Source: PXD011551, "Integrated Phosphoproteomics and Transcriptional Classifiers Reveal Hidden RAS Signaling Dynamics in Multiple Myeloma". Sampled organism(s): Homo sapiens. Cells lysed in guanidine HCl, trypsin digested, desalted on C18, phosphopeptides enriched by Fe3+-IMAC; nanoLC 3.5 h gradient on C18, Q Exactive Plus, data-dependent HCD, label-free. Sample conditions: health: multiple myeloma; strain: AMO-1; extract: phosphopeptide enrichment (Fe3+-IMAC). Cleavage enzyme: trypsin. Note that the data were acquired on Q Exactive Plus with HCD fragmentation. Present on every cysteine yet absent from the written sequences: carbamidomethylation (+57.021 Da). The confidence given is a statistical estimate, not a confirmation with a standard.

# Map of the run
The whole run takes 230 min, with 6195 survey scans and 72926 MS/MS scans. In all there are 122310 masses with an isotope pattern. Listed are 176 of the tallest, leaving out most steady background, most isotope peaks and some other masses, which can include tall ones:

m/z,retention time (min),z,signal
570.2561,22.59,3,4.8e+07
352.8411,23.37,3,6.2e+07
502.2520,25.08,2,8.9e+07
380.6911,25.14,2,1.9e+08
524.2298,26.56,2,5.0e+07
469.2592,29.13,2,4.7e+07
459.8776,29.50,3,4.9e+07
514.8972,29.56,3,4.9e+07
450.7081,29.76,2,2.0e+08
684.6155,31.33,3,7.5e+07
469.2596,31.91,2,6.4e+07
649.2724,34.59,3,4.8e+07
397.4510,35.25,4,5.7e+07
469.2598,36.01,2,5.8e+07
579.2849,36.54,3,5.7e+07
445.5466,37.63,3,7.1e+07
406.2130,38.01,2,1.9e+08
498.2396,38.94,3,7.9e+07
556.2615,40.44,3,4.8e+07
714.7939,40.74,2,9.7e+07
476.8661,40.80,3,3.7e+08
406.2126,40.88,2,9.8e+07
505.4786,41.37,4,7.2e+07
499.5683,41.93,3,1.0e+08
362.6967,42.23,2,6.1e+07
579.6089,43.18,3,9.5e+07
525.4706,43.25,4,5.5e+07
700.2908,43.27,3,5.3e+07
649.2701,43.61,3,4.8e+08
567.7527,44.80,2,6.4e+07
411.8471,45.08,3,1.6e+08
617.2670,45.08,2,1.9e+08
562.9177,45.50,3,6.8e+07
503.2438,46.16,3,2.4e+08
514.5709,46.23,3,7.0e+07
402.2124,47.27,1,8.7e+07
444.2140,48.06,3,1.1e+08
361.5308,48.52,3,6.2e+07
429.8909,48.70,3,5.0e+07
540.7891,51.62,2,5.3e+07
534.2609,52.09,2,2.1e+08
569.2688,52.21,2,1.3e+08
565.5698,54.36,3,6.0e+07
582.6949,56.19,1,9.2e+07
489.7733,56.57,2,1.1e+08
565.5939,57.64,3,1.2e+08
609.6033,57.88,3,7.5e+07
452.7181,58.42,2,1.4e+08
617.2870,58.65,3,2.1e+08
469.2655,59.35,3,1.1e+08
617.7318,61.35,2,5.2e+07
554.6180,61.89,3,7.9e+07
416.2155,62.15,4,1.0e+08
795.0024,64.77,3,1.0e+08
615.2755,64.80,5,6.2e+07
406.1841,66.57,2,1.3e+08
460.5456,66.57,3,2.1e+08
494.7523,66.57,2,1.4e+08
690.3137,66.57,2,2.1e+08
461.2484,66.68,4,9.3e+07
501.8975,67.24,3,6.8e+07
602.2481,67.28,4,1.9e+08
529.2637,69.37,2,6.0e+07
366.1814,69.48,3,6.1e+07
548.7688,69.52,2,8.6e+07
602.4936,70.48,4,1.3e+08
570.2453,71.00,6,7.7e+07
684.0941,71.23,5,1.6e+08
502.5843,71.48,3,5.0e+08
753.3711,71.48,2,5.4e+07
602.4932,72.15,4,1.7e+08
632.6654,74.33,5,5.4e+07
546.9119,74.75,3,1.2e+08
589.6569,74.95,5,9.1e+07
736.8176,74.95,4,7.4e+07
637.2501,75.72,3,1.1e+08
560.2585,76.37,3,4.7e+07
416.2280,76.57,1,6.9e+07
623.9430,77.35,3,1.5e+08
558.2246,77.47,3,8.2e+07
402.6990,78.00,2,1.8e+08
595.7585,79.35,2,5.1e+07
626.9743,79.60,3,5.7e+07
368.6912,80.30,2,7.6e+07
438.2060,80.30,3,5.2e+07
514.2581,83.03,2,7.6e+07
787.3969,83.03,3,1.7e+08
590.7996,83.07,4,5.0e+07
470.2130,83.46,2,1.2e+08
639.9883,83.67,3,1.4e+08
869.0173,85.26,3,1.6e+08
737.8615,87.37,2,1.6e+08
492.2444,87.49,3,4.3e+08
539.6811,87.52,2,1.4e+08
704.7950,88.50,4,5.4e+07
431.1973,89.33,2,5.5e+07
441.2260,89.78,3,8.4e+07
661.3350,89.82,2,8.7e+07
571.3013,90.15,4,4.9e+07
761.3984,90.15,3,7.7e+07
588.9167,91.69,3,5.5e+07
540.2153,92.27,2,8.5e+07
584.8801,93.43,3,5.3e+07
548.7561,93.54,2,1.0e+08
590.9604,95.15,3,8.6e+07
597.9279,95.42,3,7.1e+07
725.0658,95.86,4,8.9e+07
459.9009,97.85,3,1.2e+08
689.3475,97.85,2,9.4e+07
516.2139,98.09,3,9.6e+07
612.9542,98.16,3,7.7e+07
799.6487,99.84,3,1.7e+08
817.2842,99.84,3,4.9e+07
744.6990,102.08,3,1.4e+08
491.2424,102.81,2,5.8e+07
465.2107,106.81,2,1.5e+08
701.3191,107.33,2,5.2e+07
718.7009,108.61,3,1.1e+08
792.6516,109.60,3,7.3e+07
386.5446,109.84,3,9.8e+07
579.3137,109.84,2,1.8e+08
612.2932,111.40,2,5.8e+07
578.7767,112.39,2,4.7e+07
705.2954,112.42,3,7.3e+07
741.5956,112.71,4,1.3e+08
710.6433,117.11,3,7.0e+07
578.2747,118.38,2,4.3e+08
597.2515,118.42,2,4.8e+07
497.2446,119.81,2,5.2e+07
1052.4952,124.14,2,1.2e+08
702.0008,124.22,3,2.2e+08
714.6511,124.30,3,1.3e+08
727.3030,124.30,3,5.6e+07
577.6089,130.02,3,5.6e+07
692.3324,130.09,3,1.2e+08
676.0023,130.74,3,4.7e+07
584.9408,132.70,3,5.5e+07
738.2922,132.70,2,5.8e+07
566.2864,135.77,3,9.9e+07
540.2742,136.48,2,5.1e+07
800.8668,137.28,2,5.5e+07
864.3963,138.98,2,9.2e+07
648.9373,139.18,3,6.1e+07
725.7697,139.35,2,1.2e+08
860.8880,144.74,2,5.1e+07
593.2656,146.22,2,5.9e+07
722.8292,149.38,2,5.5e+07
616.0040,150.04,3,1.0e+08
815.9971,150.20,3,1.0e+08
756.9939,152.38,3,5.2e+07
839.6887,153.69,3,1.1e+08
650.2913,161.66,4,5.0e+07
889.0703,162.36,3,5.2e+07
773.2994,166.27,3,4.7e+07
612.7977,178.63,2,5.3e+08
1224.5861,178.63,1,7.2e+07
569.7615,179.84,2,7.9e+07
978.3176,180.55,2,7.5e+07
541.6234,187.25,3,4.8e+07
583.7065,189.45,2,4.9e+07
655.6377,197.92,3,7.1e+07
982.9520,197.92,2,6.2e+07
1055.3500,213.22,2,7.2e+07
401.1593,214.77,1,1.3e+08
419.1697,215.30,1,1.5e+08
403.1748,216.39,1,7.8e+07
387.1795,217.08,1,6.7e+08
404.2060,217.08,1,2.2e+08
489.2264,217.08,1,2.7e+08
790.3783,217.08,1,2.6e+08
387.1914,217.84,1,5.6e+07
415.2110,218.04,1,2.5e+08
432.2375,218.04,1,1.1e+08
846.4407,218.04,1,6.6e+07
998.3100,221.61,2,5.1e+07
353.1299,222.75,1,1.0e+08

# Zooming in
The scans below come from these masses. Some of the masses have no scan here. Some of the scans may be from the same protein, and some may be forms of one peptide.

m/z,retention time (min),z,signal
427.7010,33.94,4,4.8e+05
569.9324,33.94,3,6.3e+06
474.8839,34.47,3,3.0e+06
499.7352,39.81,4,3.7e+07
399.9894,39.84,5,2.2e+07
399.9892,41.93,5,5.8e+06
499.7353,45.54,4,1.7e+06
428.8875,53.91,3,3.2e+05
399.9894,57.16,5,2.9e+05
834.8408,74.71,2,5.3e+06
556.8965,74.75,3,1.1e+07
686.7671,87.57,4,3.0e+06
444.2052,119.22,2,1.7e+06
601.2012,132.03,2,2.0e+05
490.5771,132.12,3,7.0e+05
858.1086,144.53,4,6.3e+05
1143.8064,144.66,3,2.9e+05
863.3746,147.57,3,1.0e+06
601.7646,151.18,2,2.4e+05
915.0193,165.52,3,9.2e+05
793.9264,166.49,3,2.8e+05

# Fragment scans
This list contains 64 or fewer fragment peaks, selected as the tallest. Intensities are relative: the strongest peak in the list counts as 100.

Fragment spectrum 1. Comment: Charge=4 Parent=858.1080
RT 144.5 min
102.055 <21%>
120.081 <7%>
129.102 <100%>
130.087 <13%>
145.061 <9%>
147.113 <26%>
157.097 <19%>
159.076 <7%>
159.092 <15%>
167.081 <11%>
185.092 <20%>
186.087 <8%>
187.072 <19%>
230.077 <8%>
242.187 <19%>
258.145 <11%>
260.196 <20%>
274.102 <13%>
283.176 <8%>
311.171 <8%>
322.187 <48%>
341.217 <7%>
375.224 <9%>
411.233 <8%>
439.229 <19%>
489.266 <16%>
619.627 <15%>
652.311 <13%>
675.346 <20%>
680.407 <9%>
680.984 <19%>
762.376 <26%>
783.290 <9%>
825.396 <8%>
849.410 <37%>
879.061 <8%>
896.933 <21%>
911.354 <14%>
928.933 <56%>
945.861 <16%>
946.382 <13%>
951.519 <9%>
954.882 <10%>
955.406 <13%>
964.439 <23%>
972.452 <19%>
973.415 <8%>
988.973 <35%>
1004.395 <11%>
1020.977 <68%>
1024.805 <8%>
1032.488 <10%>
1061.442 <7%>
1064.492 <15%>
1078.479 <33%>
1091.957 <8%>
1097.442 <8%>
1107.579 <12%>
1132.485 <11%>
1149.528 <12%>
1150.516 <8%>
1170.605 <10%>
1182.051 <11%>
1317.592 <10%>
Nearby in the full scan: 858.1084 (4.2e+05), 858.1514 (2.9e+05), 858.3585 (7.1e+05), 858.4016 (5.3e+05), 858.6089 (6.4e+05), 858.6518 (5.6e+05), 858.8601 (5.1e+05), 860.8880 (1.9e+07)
Candidates, best first:
- KES(+79.97)ETQCQTENKYDSVSGEANDSSWNDIK (prob. 0.75)
- KESET(+79.97)QCQTENKYDSVSGEANDSSWNDIK (prob. 0.20)
What each peak is (best match): 129.102 [y1-H2O], 849.410 [y7], 1078.479 [y9], 147.113 [y1], 762.376 [y6], 964.439 [y8], 102.055 [immonium E], 260.196 [y2], 675.346 [y5], 242.187 [y2-H2O], 945.861 [b15-H2O²⁺], 489.266 [y4], 159.092 [immonium W], 911.354 [b14²⁺], 955.406 [b16-H3PO4²⁺], 274.102 [internal SGE], 130.087 [y1-NH3], 1132.485 [y10-NH3], 258.145 [b2], 1004.395 [b16²⁺], 375.224 [y3], 783.290 [b6], 1091.957 [b19-H3PO4²⁺]

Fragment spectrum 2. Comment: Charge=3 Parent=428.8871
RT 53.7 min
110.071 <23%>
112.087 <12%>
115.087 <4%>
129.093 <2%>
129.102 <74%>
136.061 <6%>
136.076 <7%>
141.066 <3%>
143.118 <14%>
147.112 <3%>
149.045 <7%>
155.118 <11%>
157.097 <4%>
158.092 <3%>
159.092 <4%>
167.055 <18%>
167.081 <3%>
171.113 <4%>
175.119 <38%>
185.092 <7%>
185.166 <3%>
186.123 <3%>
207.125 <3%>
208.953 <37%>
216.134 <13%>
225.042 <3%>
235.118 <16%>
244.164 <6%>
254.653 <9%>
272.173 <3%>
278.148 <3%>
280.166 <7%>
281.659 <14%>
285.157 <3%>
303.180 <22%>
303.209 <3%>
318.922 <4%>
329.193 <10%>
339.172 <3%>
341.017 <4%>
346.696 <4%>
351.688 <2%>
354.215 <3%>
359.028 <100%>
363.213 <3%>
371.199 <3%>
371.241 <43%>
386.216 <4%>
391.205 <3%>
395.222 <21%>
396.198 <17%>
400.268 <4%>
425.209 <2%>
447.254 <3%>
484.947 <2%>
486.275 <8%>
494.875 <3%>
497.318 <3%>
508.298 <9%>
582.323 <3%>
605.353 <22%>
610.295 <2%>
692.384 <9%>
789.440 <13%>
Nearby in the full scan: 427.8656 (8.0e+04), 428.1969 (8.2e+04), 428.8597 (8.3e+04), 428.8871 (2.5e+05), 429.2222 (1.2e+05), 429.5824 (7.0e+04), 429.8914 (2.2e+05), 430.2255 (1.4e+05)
Candidates, best first:
- SKS(+79.97)LPSPHPVR (prob. 0.99)
What each peak is: 371.241 [y3], 175.119 [y1], 110.071 [immonium H], 605.353 [y5], 303.180 [y5²⁺], 395.222 [y7²⁺], 789.440 [y7], 216.134 [b2], 112.087 [immonium R-NH3], 692.384 [y6], 254.653 [y4²⁺], 508.298 [y4], 486.275 [y9-H3PO4²⁺], 386.216 [y7-H2O²⁺], 346.696 [y6²⁺], 186.123 [y3²⁺], 158.092 [y1-NH3], 354.215 [y3-NH3], 285.157 [b3-H3PO4], 582.323 [b6-H3PO4]

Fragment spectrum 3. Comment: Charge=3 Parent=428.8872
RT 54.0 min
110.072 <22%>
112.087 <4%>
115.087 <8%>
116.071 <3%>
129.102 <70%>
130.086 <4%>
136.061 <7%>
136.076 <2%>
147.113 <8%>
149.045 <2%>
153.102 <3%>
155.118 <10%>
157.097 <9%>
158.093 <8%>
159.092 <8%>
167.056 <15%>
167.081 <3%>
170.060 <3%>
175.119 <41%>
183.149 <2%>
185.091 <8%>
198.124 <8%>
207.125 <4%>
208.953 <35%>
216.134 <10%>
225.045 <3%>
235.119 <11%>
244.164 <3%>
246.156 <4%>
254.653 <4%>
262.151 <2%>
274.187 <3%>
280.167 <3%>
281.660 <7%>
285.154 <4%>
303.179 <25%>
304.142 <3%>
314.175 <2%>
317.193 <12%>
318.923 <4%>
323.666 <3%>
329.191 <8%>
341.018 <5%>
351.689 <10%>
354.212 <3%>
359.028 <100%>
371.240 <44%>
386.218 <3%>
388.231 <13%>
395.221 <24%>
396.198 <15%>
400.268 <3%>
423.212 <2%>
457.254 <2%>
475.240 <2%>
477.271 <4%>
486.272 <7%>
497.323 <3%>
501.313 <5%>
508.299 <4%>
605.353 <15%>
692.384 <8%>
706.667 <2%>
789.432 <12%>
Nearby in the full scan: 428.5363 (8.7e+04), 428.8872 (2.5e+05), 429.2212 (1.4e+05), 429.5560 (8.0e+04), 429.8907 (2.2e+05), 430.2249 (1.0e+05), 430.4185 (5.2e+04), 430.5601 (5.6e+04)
Same precursor as scan 2 and at about the same time. Shared peaks include scan 2's y3, y4, y4²⁺, y5, y5²⁺, y6, y7 and y7²⁺.
Candidates, best first:
- SKS(+79.97)LPSPHPVR (prob. 0.95)
What each peak is: 371.240 [y3], 175.119 [y1], 303.179 [y5²⁺], 395.221 [y7²⁺], 110.072 [immonium H], 605.353 [y5], 789.432 [y7], 216.134 [b2], 158.093 [y1-NH3], 692.384 [y6], 198.124 [b2-H2O], 486.272 [y9-H3PO4²⁺], 112.087 [immonium R-NH3], 285.154 [b3-H3PO4], 254.653 [y4²⁺], 508.299 [y4], 274.187 [y2], 354.212 [y3-NH3], 386.218 [y7-H2O²⁺], 423.212 [parent-NH3³⁺]

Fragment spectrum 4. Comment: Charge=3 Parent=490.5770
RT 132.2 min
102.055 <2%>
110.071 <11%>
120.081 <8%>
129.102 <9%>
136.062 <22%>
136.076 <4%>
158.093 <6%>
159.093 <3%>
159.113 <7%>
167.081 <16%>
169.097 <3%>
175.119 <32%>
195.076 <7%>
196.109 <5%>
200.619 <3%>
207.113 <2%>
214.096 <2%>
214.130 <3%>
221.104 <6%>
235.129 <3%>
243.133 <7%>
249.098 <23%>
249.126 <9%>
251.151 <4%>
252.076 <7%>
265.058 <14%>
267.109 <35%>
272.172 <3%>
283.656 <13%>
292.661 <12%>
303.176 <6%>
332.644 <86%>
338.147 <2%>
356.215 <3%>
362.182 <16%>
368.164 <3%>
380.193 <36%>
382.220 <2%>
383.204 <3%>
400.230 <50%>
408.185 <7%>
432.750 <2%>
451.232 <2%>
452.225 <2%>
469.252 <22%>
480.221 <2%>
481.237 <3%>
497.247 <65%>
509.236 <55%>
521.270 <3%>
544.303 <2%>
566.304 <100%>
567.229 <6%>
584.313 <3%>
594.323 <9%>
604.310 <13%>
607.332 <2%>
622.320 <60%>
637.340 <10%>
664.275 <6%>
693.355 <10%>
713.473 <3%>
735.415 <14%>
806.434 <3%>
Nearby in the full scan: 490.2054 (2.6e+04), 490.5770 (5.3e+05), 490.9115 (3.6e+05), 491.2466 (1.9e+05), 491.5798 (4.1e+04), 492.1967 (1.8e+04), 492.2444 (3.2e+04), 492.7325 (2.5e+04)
Candidates, best first:
- EHIEIIAPS(+79.97)PQR (prob. 0.99)
What each peak is: 566.304 [y5-H3PO4], 332.644 [y5²⁺], 622.320 [b5], 509.236 [b4], 400.230 [y3], 380.193 [b3], 267.109 [b2], 175.119 [y1], 249.098 [b2-H2O], 469.252 [y4-H3PO4], 362.182 [b3-H2O], 265.058 [internal PS(+79.97)], 604.310 [b5-H2O], 283.656 [y5-H3PO4²⁺], 110.071 [immonium H], 637.340 [y6-H3PO4], 594.323 [a5], 243.133 [internal IE], 664.275 [y5], 158.093 [y1-NH3], 567.229 [y4], 303.176 [y2], 251.151 [internal HI], 235.129 [y4-H3PO4²⁺], 368.164 [y6²⁺], 383.204 [y3-NH3], 200.619 [y3²⁺], 806.434 [b7], 169.097 [internal AP], 481.237 [a4], 382.220 [y3-H2O], 102.055 [a1]

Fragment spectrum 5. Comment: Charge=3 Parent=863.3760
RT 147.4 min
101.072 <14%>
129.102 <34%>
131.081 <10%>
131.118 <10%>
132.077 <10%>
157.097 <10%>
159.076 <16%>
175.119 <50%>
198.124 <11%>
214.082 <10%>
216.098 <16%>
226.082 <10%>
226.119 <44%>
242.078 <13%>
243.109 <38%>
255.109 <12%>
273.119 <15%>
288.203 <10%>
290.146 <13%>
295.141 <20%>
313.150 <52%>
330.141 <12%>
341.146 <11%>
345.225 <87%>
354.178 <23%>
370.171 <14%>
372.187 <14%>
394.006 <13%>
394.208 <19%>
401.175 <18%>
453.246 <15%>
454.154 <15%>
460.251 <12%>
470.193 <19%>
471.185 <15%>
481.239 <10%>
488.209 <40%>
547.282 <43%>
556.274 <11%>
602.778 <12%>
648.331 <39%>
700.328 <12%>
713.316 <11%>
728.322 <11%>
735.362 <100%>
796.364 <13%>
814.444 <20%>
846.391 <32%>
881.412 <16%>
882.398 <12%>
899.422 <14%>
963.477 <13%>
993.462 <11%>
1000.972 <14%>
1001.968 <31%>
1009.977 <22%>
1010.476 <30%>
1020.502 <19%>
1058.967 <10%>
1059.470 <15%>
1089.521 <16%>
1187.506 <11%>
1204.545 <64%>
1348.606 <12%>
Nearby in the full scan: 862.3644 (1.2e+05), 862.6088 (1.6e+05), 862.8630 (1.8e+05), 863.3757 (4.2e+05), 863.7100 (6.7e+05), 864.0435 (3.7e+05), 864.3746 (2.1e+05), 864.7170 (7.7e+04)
Candidates, best first:
- SANQSPQSVGSSGVDS(+79.97)GVESTSDGLR (prob. 0.99)
What each peak is: 735.362 [y7], 345.225 [y3], 1204.545 [y12-H3PO4], 313.150 [internal QSP], 175.119 [y1], 226.119 [internal PQ], 547.282 [y5], 488.209 [b5], 648.331 [y6], 243.109 [internal NQ], 129.102 [internal VG-CO], 846.391 [y8-H2O], 1001.968 [y21-H3PO4²⁺], 295.141 [internal QSP-H2O], 1020.502 [y10], 401.175 [b4], 216.098 [internal QS], 881.412 [b9-H2O], 159.076 [b2], 1089.521 [y11-H3PO4], 471.185 [b5-NH3], 273.119 [b3], 372.187 [internal QSVG], 101.072 [immonium Q], 899.422 [b9], 963.477 [y9], 796.364 [y17-H3PO4²⁺], 460.251 [y4], 882.398 [b9-NH3], 255.109 [b3-H2O], 602.778 [y12-H3PO4²⁺], 330.141 [internal NQS], 198.124 [internal PQ-CO], 713.316 [b7], 556.274 [internal PQSVGS], 131.081 [a2], 157.097 [internal VG], 288.203 [y2]

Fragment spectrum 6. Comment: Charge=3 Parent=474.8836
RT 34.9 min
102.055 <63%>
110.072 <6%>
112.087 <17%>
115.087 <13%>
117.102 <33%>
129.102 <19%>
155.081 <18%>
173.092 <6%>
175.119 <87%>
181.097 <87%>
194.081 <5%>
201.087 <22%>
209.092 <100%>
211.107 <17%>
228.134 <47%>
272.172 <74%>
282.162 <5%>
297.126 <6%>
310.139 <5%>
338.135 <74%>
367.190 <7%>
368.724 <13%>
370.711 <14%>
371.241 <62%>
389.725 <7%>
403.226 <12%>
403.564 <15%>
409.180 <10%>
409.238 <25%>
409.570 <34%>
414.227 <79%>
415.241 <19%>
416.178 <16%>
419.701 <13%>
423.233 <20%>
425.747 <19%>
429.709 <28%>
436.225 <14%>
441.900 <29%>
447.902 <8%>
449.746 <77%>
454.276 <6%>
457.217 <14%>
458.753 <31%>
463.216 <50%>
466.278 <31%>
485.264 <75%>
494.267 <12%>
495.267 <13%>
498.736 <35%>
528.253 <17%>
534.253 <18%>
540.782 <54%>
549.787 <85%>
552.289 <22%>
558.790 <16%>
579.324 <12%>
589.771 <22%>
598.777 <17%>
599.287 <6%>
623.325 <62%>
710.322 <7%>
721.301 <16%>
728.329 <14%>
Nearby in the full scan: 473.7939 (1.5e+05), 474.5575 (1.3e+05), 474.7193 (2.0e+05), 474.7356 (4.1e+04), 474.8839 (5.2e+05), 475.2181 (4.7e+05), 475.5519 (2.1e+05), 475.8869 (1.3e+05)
Candidates, best first:
- EPEAASSRGS(+79.97)PVR (prob. 0.70)
- EPEAASS(+79.97)RGSPVR (prob. 0.25)
What each peak is (best match): 209.092 [b2-H2O], 175.119 [y1], 549.787 [y11-H3PO4²⁺], 414.227 [y8-H3PO4²⁺], 449.746 [y9-H3PO4²⁺], 485.264 [y10-H3PO4²⁺], 338.135 [b3-H2O], 102.055 [a1], 371.241 [y3], 463.216 [y8²⁺], 498.736 [y9²⁺], 589.771 [y11-H2O²⁺], 201.087 [internal EA], 534.253 [y10²⁺], 112.087 [immonium R-NH3], 598.777 [y11²⁺], 370.711 [y7-H3PO4²⁺], 419.701 [y7²⁺], 173.092 [internal EA-CO]

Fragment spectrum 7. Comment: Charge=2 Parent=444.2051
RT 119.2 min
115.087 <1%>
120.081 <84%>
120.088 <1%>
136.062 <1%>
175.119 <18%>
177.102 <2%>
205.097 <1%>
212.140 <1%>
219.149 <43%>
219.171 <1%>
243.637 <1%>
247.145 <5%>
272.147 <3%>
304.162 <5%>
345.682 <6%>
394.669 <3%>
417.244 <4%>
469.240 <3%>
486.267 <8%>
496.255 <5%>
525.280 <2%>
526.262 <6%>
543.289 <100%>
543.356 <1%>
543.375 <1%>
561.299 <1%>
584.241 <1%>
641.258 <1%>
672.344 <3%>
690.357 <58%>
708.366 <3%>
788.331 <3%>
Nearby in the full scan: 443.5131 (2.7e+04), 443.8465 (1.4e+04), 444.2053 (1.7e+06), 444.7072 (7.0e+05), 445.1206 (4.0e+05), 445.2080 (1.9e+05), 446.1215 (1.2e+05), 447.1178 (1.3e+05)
Candidates, best first:
- VFGS(+79.97)LER (prob. 0.99)
What each peak is: 543.289 [y5-H3PO4], 120.081 [immonium F], 690.357 [y6-H3PO4], 219.149 [a2], 175.119 [y1], 486.267 [b5-H3PO4], 345.682 [y6-H3PO4²⁺], 247.145 [b2], 304.162 [b3], 417.244 [y3], 788.331 [y6], 272.147 [y5-H3PO4²⁺], 394.669 [y6²⁺], 177.102 [internal FG-CO], 641.258 [y5], 205.097 [internal FG], 243.637 [y4-H3PO4²⁺], 584.241 [b5]

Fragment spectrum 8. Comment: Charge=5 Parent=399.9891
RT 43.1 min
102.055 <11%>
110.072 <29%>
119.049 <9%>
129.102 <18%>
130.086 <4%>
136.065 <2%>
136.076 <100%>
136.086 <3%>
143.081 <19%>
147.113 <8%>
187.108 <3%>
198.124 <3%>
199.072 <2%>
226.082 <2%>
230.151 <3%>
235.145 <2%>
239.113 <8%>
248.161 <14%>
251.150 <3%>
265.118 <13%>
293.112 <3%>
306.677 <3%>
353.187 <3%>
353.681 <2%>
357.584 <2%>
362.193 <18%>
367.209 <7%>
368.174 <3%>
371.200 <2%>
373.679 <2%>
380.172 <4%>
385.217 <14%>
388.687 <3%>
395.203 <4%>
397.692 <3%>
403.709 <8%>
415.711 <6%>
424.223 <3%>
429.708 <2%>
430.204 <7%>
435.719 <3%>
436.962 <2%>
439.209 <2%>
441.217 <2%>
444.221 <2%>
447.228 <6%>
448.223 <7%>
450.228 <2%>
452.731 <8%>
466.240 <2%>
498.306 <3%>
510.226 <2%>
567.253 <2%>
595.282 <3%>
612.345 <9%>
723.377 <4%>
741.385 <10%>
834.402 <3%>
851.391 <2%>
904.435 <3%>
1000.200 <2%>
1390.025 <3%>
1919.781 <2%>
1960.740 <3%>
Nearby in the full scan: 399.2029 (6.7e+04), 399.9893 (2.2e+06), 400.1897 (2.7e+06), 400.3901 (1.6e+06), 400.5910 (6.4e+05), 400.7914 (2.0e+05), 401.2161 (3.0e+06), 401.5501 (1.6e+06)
Candidates, best first:
- TSS(+79.97)KHKEDVYENLHTK (prob. 0.65)
- TS(+79.97)SKHKEDVYENLHTK (prob. 0.30)
What each peak is (best match): 136.076 [immonium Y], 110.072 [immonium H], 362.193 [y6-H2O²⁺], 129.102 [y1-H2O], 248.161 [y2], 385.217 [y3], 265.118 [internal YE-CO], 102.055 [immonium E], 741.385 [y6], 612.345 [y5], 239.113 [internal HT], 452.731 [y7²⁺], 147.113 [y1], 448.223 [b8-H3PO4²⁺], 367.209 [y3-H2O], 395.203 [internal HKE], 130.086 [y1-NH3], 723.377 [y6-H2O], 251.150 [internal LH], 498.306 [y4], 293.112 [internal YE], 306.677 [y5²⁺], 230.151 [y2-H2O], 904.435 [y7], 466.240 [internal NLHT], 444.221 [y7-NH3²⁺], 371.200 [y6²⁺]

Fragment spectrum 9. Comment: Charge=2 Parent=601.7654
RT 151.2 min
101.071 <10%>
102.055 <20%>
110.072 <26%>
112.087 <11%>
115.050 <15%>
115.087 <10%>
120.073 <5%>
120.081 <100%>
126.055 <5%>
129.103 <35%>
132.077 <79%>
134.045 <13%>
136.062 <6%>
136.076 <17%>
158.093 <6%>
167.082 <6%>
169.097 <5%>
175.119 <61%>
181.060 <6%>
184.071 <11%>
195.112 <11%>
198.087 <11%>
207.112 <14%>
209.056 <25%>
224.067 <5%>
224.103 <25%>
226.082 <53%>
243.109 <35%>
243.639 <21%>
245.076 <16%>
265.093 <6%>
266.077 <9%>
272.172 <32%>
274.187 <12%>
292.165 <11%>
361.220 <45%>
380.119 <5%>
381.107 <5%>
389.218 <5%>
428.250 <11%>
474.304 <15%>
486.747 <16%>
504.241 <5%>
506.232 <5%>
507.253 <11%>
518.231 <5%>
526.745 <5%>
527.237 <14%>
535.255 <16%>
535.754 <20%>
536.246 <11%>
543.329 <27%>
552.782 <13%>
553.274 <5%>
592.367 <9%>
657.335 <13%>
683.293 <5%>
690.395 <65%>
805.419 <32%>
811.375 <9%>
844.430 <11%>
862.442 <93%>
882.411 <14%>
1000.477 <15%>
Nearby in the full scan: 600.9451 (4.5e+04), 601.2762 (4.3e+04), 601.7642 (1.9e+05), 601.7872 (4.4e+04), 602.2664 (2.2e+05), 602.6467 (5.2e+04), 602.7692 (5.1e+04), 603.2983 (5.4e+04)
Candidates, best first:
- NQGDFS(+79.97)LSVR (prob. 0.99)
What each peak is: 120.081 [immonium F], 862.442 [y8-H3PO4], 690.395 [y6-H3PO4], 175.119 [y1], 226.082 [b2-NH3], 361.220 [y3], 243.109 [b2], 805.419 [y7-H3PO4], 543.329 [y5-H3PO4], 474.304 [y4], 274.187 [y2], 112.087 [immonium R-NH3], 101.071 [immonium Q], 158.093 [y1-NH3]

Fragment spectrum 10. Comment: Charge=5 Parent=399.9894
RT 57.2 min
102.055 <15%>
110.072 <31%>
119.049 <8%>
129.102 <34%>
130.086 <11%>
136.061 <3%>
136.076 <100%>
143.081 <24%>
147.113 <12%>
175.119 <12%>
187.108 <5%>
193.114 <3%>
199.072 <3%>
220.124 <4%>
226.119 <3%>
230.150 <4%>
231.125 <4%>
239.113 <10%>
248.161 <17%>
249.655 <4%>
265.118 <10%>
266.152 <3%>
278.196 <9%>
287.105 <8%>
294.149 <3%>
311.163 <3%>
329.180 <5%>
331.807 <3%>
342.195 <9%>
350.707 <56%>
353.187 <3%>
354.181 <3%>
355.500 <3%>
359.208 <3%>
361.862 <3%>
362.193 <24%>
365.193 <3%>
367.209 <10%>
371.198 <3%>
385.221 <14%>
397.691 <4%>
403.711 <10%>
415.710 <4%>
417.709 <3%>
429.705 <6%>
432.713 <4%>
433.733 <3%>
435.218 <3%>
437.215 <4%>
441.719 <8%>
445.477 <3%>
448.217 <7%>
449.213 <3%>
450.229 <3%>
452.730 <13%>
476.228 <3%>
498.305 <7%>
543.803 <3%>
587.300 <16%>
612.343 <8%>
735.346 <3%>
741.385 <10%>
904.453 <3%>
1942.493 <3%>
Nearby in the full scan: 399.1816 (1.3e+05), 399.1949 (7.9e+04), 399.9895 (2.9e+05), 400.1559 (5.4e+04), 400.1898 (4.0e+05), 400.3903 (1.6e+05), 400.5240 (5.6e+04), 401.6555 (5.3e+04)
Candidates, best first:
- TSS(+79.97)KHKEDVYENLHTK (prob. 0.55)
- TS(+79.97)SKHKEDVYENLHTK (prob. 0.35)
- T(+79.97)SSKHKEDVYENLHTK (prob. 0.05)
What each peak is (best match): 136.076 [immonium Y], 129.102 [y1-H2O], 110.072 [immonium H], 362.193 [y6-H2O²⁺], 248.161 [y2], 102.055 [immonium E], 385.221 [y3], 452.730 [y7²⁺], 147.113 [y1], 130.086 [y1-NH3], 741.385 [y6], 367.209 [y3-H2O], 239.113 [internal HT], 612.343 [y5], 498.305 [y4], 448.217 [b8-H3PO4²⁺], 230.150 [y2-H2O], 249.655 [y4²⁺], 331.807 [b8³⁺], 193.114 [y3²⁺], 365.193 [internal NLH], 371.198 [y6²⁺], 904.453 [y7]

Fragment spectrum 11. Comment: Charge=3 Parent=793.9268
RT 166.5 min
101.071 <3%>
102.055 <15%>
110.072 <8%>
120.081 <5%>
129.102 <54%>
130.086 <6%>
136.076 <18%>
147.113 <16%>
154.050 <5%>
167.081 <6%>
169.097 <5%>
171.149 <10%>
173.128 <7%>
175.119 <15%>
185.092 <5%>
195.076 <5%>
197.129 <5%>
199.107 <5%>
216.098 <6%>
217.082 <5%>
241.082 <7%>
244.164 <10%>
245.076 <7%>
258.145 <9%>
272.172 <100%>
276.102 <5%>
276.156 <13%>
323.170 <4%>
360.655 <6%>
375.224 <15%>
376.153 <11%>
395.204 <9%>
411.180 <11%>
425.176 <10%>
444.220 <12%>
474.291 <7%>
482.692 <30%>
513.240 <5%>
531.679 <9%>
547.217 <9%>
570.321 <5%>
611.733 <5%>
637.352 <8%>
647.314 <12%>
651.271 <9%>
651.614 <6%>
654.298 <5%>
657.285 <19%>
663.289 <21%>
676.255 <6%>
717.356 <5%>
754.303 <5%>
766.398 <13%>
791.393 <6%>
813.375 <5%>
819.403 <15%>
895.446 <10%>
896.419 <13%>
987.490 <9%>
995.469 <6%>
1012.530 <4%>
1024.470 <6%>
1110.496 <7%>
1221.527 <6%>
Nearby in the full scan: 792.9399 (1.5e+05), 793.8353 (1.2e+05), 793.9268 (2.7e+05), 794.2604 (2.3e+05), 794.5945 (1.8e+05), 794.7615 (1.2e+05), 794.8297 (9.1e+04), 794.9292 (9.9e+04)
Candidates, best first:
- RTADS(+79.97)S(+79.97)S(+79.97)S(+79.97)EDEEEYVVEK (prob. 0.95)
What each peak is: 129.102 [y1-H2O], 136.076 [immonium Y], 147.113 [y1], 375.224 [y3], 102.055 [immonium E], 766.398 [y6], 276.156 [y2], 444.220 [b4], 895.446 [y7], 258.145 [y2-H2O], 637.352 [y5], 474.291 [y4], 130.086 [y1-NH3], 513.240 [b5-H3PO4]

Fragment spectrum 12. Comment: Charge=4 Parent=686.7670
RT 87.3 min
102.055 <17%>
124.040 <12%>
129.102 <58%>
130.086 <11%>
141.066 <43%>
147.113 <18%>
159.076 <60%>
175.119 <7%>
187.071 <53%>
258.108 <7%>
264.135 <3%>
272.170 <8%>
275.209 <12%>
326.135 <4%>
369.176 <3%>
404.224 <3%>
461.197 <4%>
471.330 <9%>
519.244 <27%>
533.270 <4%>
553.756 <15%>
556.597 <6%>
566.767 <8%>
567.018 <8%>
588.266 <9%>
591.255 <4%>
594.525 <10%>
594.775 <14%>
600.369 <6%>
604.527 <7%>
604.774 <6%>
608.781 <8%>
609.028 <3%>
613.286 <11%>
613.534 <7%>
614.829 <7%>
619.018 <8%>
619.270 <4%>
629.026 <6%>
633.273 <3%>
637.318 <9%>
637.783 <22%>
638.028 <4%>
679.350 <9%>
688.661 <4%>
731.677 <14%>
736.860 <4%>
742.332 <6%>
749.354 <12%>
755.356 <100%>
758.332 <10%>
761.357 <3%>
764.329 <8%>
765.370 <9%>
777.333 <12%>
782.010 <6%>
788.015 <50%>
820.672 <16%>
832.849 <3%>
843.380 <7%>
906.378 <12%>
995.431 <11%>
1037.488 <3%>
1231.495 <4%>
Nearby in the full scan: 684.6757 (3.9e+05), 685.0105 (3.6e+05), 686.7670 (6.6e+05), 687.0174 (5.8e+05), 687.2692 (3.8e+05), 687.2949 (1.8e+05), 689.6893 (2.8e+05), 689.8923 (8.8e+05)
Candidates, best first: not identified

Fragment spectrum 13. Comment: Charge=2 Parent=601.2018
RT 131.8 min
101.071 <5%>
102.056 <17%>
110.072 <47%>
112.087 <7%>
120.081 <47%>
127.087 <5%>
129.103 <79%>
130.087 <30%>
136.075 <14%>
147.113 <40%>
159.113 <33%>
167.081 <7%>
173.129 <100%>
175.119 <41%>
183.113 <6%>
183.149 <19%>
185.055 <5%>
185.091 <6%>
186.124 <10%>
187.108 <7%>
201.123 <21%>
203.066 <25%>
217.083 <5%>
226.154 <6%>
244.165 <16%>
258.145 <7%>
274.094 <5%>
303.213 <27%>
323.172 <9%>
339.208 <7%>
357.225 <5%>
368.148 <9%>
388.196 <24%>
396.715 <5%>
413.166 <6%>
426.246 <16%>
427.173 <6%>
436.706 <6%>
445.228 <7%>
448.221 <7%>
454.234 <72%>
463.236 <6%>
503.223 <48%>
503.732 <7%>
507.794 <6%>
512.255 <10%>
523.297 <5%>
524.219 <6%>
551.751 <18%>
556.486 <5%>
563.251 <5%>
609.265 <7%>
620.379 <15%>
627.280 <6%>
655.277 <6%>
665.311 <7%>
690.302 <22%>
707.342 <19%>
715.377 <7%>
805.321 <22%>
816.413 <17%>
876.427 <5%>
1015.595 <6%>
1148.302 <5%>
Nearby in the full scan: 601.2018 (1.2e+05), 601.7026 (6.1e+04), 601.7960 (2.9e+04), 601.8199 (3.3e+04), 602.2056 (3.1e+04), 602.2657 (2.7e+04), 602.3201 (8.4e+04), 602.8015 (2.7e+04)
Candidates, best first: no confident match

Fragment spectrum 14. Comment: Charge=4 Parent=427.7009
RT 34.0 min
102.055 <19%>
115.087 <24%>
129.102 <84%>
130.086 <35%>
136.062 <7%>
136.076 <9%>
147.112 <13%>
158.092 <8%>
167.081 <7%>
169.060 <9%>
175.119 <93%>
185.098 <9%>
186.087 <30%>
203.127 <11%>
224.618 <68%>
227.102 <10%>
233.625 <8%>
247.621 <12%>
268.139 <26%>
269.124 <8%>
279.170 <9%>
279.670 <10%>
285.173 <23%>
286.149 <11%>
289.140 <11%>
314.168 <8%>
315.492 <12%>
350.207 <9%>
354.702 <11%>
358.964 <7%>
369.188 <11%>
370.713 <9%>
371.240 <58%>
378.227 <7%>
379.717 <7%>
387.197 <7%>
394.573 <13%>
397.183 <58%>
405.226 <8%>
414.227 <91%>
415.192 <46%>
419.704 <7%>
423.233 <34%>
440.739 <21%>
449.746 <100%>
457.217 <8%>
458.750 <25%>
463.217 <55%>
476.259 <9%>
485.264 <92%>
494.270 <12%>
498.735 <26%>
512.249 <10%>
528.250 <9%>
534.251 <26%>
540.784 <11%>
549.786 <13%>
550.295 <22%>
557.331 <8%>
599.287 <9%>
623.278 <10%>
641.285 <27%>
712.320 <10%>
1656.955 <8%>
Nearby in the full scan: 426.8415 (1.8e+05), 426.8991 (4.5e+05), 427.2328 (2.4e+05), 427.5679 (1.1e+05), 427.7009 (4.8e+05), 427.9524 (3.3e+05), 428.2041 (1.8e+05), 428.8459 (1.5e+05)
Candidates, best first:
- EREPEAASSRGS(+79.97)PVR (prob. 0.80)
- EREPEAASS(+79.97)RGSPVR (prob. 0.10)
- EREPEAAS(+79.97)SRGSPVR (prob. 0.05)
What each peak is (best match): 449.746 [y9-H3PO4²⁺], 175.119 [y1], 485.264 [y10-H3PO4²⁺], 414.227 [y8-H3PO4²⁺], 371.240 [y3], 397.183 [b3-H2O], 463.217 [y8²⁺], 415.192 [b3], 641.285 [b5], 534.251 [y10²⁺], 268.139 [b2-H2O], 498.735 [y9²⁺], 102.055 [a1], 549.786 [y11-H3PO4²⁺], 247.621 [b4-H2O²⁺], 286.149 [b2], 712.320 [b6], 623.278 [b5-H2O], 227.102 [internal EP], 512.249 [b4], 370.713 [y7-H3PO4²⁺], 158.092 [y1-NH3], 269.124 [b2-NH3], 419.704 [y7²⁺], 387.197 [a3]

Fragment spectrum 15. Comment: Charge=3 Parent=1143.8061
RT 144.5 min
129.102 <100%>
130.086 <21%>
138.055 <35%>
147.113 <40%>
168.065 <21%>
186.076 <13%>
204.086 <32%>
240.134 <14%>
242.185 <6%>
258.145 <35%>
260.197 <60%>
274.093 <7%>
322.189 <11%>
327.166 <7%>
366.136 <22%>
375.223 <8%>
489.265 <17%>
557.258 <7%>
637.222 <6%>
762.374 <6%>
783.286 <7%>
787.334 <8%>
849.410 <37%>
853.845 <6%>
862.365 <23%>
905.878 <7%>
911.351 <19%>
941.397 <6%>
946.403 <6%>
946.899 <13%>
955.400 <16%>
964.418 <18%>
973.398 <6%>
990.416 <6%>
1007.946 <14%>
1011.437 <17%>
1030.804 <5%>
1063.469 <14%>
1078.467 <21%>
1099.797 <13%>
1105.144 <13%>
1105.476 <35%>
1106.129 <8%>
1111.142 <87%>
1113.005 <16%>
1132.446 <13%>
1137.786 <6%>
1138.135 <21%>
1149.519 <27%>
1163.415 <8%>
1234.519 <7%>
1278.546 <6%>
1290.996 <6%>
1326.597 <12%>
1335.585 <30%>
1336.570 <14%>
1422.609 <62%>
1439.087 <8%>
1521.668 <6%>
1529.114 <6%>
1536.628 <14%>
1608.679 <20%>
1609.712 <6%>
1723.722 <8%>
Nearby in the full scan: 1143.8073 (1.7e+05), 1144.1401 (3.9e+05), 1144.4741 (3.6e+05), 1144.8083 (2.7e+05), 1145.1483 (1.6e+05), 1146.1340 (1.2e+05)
Candidates, best first:
- KES(+79.97)ETQCQTENKYDSVSGEANDSSWNDIK (prob. 0.90)
- KESET(+79.97)QCQTENKYDSVSGEANDSSWNDIK (prob. 0.10)
What each peak is (best match): 129.102 [y1-H2O], 1111.142 [parent-H3PO4³⁺], 1422.609 [y13], 260.197 [y2], 147.113 [y1], 849.410 [y7], 258.145 [b2], 1335.585 [y12], 1149.519 [y10], 862.365 [y16²⁺], 1138.135 [parent-NH3³⁺], 130.086 [y1-NH3], 1078.467 [y9], 1608.679 [b13-H3PO4], 911.351 [b14²⁺], 964.418 [y8], 489.265 [y4], 955.400 [b16-H3PO4²⁺], 1007.946 [y18²⁺], 240.134 [b2-H2O], 1536.628 [b27-H3PO4²⁺], 1132.446 [b19-NH3²⁺], 375.223 [y3], 1723.722 [y16], 905.878 [b15-H3PO4²⁺], 327.166 [b3-H3PO4], 783.286 [b6], 557.258 [b5-H3PO4], 762.374 [y6], 853.845 [b13²⁺], 1290.996 [b22²⁺], 1521.668 [y14], 637.222 [b5-H2O], 242.185 [y2-H2O], 1137.786 [parent-H2O³⁺], 1278.546 [y11], 973.398 [b8-H3PO4]

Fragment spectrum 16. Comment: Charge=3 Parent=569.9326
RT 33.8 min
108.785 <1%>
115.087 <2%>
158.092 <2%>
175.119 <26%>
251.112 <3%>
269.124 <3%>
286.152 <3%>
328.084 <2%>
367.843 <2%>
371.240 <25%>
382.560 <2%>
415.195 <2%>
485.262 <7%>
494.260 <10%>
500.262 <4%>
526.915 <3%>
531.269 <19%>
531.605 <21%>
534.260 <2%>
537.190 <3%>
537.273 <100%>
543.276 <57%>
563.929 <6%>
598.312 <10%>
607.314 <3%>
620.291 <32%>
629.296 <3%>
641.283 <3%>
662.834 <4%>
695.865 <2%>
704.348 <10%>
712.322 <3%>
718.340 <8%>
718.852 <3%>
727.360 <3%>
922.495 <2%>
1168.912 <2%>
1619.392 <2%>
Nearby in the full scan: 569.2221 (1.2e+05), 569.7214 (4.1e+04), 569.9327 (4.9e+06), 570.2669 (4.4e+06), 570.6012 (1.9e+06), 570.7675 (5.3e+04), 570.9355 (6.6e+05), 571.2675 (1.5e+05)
Candidates, best first:
- EREPEAASSRGS(+79.97)PVR (prob. 0.75)
- EREPEAAS(+79.97)SRGSPVR (prob. 0.05)
- EREPEAASS(+79.97)RGSPVR (prob. 0.05)
What each peak is (best match): 537.273 [parent-H3PO4³⁺], 620.291 [b12-H3PO4²⁺], 175.119 [y1], 371.240 [y3], 598.312 [y12-H3PO4²⁺], 718.340 [b14-H3PO4²⁺], 485.262 [y10-H3PO4²⁺], 563.929 [parent-H2O³⁺], 662.834 [y13-H3PO4²⁺], 269.124 [b2-NH3], 286.152 [b2], 526.915 [y14³⁺], 641.283 [b5], 712.322 [b6], 415.195 [b3], 158.092 [y1-NH3], 534.260 [y10²⁺]

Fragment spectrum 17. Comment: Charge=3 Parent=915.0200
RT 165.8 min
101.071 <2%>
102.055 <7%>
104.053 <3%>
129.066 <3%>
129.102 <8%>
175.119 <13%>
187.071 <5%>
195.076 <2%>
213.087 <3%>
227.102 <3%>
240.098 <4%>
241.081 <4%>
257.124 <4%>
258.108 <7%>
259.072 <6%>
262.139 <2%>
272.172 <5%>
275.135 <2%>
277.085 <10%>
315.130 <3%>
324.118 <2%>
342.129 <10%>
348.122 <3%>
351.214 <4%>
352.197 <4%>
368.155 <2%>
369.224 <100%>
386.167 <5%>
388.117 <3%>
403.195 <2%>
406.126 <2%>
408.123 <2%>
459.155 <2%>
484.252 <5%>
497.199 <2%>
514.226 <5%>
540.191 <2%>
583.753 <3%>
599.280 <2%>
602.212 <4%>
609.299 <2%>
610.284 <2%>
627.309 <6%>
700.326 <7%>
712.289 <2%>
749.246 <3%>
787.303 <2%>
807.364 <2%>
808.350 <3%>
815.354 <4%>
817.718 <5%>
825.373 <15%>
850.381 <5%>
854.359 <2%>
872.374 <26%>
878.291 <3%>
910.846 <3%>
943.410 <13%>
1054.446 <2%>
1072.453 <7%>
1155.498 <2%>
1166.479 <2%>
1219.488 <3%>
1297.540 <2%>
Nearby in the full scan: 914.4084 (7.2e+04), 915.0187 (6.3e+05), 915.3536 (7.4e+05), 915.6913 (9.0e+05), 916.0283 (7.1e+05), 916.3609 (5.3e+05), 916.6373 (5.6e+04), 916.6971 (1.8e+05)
Candidates, best first:
- AGEQQLS(+79.97)EPEDMEM(+15.99)EAGDTDDPPR (prob. 0.98)
What each peak is: 369.224 [y3], 872.374 [y8], 825.373 [b8-H3PO4], 943.410 [y9], 175.119 [y1], 277.085 [internal EM(+15.99)], 342.129 [internal PED], 1072.453 [y10], 700.326 [y6], 102.055 [immonium E], 258.108 [b3], 627.309 [b6], 514.226 [b5], 272.172 [y2], 187.071 [internal GE], 386.167 [b4], 484.252 [y4], 351.214 [y3-H2O], 815.354 [y7], 240.098 [b3-H2O], 352.197 [y3-NH3], 602.212 [internal PEDME], 257.124 [internal QQ], 348.122 [internal M(+15.99)EA], 1219.488 [y11], 104.053 [immonium M], 910.846 [y16²⁺], 749.246 [internal PEDMEM(+15.99)], 388.117 [internal EM(+15.99)E-H2O], 129.066 [b2], 213.087 [internal DP], 227.102 [internal EP], 315.130 [internal GEQ], 1297.540 [b12-H3PO4], 324.118 [internal PED-H2O], 1155.498 [y11-CH4SO], 408.123 [internal MEM(+15.99)], 610.284 [b6-NH3], 599.280 [y5], 1054.446 [y10-H2O], 101.071 [a2], 609.299 [b6-H2O], 406.126 [internal EM(+15.99)E], 497.199 [b5-NH3], 368.155 [b4-H2O], 854.359 [y8-H2O]

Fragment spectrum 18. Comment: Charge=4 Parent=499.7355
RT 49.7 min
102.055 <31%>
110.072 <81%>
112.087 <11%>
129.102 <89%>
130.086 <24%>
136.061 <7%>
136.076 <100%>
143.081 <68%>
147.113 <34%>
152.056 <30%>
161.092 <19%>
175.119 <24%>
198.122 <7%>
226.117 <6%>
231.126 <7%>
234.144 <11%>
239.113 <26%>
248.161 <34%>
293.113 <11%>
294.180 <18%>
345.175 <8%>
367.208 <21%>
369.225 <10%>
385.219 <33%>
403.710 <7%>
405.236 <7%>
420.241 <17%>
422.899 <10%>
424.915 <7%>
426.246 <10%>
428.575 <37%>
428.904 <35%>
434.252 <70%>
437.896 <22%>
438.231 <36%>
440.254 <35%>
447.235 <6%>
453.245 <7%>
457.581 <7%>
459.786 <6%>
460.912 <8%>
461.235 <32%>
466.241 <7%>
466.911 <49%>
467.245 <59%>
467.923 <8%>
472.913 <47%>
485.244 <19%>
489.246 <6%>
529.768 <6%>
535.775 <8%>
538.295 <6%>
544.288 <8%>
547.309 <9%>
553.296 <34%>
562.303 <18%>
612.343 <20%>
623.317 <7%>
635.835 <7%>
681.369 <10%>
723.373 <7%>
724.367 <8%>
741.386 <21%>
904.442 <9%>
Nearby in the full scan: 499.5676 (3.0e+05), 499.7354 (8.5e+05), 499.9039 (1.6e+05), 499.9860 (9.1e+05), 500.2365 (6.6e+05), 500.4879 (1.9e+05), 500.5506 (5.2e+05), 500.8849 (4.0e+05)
Candidates, best first:
- TS(+79.97)SKHKEDVYENLHTK (prob. 0.45)
- TSS(+79.97)KHKEDVYENLHTK (prob. 0.35)
- T(+79.97)SSKHKEDVYENLHTK (prob. 0.05)
- TSSKHKEDVY(+79.97)ENLHTK (prob. 0.05)
What each peak is (best match): 136.076 [immonium Y], 129.102 [y1-H2O], 110.072 [immonium H], 248.161 [y2], 147.113 [y1], 385.219 [y3], 102.055 [immonium E], 130.086 [y1-NH3], 367.208 [y3-H2O], 741.386 [y6], 612.343 [y5], 904.442 [y7], 724.367 [y6-NH3], 466.241 [internal NLHT], 723.373 [y6-H2O]

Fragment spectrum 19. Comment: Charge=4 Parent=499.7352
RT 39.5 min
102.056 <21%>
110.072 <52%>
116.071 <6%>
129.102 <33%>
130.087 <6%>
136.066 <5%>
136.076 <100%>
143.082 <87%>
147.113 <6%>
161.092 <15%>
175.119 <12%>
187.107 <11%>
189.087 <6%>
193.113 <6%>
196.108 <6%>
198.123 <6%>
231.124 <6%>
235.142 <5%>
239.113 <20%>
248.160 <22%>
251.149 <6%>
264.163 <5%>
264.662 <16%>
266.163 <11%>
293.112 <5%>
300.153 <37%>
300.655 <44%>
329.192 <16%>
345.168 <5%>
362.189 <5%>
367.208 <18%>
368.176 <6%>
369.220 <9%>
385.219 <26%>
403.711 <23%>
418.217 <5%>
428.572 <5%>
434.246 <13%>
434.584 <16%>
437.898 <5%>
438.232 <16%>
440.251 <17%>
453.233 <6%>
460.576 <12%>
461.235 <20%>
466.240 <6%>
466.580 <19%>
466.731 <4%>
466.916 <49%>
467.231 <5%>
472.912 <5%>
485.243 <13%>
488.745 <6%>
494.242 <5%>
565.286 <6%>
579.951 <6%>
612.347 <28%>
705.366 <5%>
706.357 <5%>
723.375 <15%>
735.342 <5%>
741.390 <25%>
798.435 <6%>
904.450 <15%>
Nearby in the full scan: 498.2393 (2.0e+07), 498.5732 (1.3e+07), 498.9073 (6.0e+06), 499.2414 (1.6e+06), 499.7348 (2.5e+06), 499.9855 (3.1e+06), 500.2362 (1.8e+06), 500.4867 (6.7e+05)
Candidates, best first:
- TSS(+79.97)KHKEDVYENLHTK (prob. 0.80)
- TS(+79.97)SKHKEDVYENLHTK (prob. 0.05)
- something unlisted (prob. 0.15)
What each peak is (best match): 136.076 [immonium Y], 110.072 [immonium H], 129.102 [y1-H2O], 612.347 [y5], 385.219 [y3], 741.390 [y6], 248.160 [y2], 102.056 [immonium E], 367.208 [y3-H2O], 161.092 [a2], 723.375 [y6-H2O], 904.450 [y7], 189.087 [b2], 147.113 [y1], 130.087 [y1-NH3], 466.240 [internal NLHT], 116.071 [y2-NH3²⁺], 193.113 [y3²⁺], 362.189 [y6-H2O²⁺]

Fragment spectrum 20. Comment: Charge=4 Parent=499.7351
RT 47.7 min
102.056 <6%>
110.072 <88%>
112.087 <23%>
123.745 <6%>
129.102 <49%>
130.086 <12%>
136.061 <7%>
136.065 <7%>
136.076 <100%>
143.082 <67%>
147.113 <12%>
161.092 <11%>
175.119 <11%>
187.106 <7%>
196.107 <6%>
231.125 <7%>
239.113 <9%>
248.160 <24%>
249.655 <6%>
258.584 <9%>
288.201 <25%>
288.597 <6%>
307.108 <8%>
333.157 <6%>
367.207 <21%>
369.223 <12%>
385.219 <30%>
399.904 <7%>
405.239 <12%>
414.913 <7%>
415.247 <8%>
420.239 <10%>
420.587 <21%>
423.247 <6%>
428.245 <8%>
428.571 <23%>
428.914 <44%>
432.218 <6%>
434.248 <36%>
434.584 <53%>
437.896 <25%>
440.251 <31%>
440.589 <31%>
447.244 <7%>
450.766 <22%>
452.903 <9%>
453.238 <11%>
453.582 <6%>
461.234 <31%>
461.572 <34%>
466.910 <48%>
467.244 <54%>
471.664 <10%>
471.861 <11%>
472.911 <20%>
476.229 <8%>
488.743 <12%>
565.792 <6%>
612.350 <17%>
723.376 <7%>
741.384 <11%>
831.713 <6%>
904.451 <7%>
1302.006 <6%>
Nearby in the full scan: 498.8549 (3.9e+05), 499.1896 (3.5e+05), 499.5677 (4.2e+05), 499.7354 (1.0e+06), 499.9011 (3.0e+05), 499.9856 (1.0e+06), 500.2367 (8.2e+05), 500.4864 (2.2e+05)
Candidates, best first:
- TS(+79.97)SKHKEDVYENLHTK (prob. 0.45)
- TSS(+79.97)KHKEDVYENLHTK (prob. 0.30)
- T(+79.97)SSKHKEDVYENLHTK (prob. 0.10)
What each peak is (best match): 136.076 [immonium Y], 110.072 [immonium H], 129.102 [y1-H2O], 385.219 [y3], 248.160 [y2], 367.207 [y3-H2O], 612.350 [y5], 130.086 [y1-NH3], 147.113 [y1], 741.384 [y6], 723.376 [y6-H2O], 904.451 [y7], 102.056 [immonium E], 249.655 [y4²⁺]

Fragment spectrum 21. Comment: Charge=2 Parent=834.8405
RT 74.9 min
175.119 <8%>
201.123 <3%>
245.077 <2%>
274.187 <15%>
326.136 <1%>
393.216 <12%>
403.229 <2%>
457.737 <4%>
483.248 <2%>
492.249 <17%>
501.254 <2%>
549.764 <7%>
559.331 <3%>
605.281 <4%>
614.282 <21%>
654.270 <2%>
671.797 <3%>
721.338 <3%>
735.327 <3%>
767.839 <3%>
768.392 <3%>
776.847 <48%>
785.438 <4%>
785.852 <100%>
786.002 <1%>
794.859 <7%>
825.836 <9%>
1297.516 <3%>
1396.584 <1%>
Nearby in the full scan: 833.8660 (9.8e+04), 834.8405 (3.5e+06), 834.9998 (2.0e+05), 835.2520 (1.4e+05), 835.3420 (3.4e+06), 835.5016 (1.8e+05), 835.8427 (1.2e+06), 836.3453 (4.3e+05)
Candidates, best first:
- EVDEDS(+79.97)EPEREVR (prob. 0.99)
What each peak is: 785.852 [parent-H3PO4²⁺], 614.282 [y10-H3PO4²⁺], 492.249 [y8-H3PO4²⁺], 274.187 [y2], 393.216 [y6²⁺], 825.836 [parent-H2O²⁺], 175.119 [y1], 549.764 [y9-H3PO4²⁺], 457.737 [y7²⁺], 201.123 [a2], 671.797 [y11-H3PO4²⁺], 1297.516 [b11-H3PO4], 768.392 [y6-NH3], 559.331 [y4], 245.077 [internal DE], 403.229 [y3], 654.270 [y10-H2O²⁺], 1396.584 [b12-H3PO4], 326.136 [b3-H2O]

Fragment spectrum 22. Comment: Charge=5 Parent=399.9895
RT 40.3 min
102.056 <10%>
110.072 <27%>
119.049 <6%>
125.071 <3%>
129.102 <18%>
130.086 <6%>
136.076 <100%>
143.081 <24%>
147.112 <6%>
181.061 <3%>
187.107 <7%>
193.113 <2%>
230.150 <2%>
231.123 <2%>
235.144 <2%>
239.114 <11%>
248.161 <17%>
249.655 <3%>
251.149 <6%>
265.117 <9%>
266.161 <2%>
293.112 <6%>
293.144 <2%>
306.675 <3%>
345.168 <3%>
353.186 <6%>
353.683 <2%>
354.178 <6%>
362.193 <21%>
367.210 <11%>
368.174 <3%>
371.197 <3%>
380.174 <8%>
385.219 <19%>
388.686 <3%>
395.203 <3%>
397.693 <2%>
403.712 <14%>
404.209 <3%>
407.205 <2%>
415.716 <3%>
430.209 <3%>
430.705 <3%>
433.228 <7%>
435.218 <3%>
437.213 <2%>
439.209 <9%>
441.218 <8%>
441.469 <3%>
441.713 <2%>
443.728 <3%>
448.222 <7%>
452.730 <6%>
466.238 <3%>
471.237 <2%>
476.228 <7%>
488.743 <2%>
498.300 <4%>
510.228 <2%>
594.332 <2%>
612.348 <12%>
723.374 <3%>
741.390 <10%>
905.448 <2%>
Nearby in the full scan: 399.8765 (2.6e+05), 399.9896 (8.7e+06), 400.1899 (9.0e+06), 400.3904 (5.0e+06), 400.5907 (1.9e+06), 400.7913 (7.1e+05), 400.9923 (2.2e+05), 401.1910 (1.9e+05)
Candidates, best first:
- TSS(+79.97)KHKEDVYENLHTK (prob. 0.50)
- TS(+79.97)SKHKEDVYENLHTK (prob. 0.35)
- T(+79.97)SSKHKEDVYENLHTK (prob. 0.10)
What each peak is (best match): 136.076 [immonium Y], 110.072 [immonium H], 362.193 [y6-H2O²⁺], 385.219 [y3], 129.102 [y1-H2O], 248.161 [y2], 612.348 [y5], 367.210 [y3-H2O], 239.114 [internal HT], 102.056 [immonium E], 741.390 [y6], 265.117 [internal YE-CO], 448.222 [b8-H3PO4²⁺], 251.149 [internal LH], 130.086 [y1-NH3], 452.730 [y7²⁺], 147.112 [y1], 293.112 [internal YE], 498.300 [y4], 723.374 [y6-H2O], 249.655 [y4²⁺], 306.675 [y5²⁺], 466.238 [internal NLHT], 371.197 [y6²⁺], 395.203 [internal HKE], 443.728 [y7-H2O²⁺], 594.332 [y5-H2O], 510.228 [internal HKED], 266.161 [internal KH], 230.150 [y2-H2O], 193.113 [y3²⁺]

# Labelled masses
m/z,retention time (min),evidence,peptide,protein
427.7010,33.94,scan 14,EREPEAASSRGS(+79.97)PVR (site uncertain),USP39
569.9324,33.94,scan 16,EREPEAASSRGS(+79.97)PVR (site uncertain),USP39
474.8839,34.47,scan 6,EPEAASSRGS(+79.97)PVR (site uncertain),USP39
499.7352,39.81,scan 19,TSS(+79.97)KHKEDVYENLHTK (site uncertain),PTPN6
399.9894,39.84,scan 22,TSS(+79.97)KHKEDVYENLHTK (site uncertain),PTPN6
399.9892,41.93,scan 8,TSS(+79.97)KHKEDVYENLHTK (site uncertain),PTPN6
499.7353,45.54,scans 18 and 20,TS(+79.97)SKHKEDVYENLHTK (site uncertain),PTPN6
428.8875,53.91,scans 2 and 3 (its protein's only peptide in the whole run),SKS(+79.97)LPSPHPVR,CENPE (rests on one peptide)
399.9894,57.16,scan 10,TSS(+79.97)KHKEDVYENLHTK (site uncertain),PTPN6
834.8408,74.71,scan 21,EVDEDS(+79.97)EPEREVR,USP39
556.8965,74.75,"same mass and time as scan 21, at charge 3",EVDEDS(+79.97)EPEREVR,USP39
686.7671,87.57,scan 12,unlabelled,-
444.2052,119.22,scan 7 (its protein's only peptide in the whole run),VFGS(+79.97)LER,MELK (rests on one peptide)
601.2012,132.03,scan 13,unlabelled,-
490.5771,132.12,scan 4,EHIEIIAPS(+79.97)PQR,EIF2AK3
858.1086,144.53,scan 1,KES(+79.97)ETQCQTENKYDSVSGEANDSSWNDIK (site uncertain),EIF2AK3
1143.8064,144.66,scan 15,KES(+79.97)ETQCQTENKYDSVSGEANDSSWNDIK (site uncertain),EIF2AK3
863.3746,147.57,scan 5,SANQSPQSVGSSGVDS(+79.97)GVESTSDGLR,LPIN1
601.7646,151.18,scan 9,NQGDFS(+79.97)LSVR,PTPN6
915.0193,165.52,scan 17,AGEQQLS(+79.97)EPEDMEM(+15.99)EAGDTDDPPR,USP7
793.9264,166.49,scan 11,RTADS(+79.97)S(+79.97)S(+79.97)S(+79.97)EDEEEYVVEK,CBX5

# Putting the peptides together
- Scans 1, 4 and 15: 2 peptides of Eukaryotic translation initiation factor 2-alpha kinase 3 (EIF2AK3, Q9NZJ5). These scans cover residues 553-581 and 707-718 of its 1116 residues.
- Scans 6, 14, 16 and 21: 3 peptides of Ubiquitin carboxyl-terminal hydrolase 39 (USP39, Q53GS9). These scans cover residues 35-49 and 77-89 of its 565 residues.
- Scans 8, 9, 10, 18, 19, 20 and 22: 2 peptides of Tyrosine-protein phosphatase non-receptor type 6 (PTPN6, P29350). These scans cover residues 35-44 and 555-570 of its 595 residues.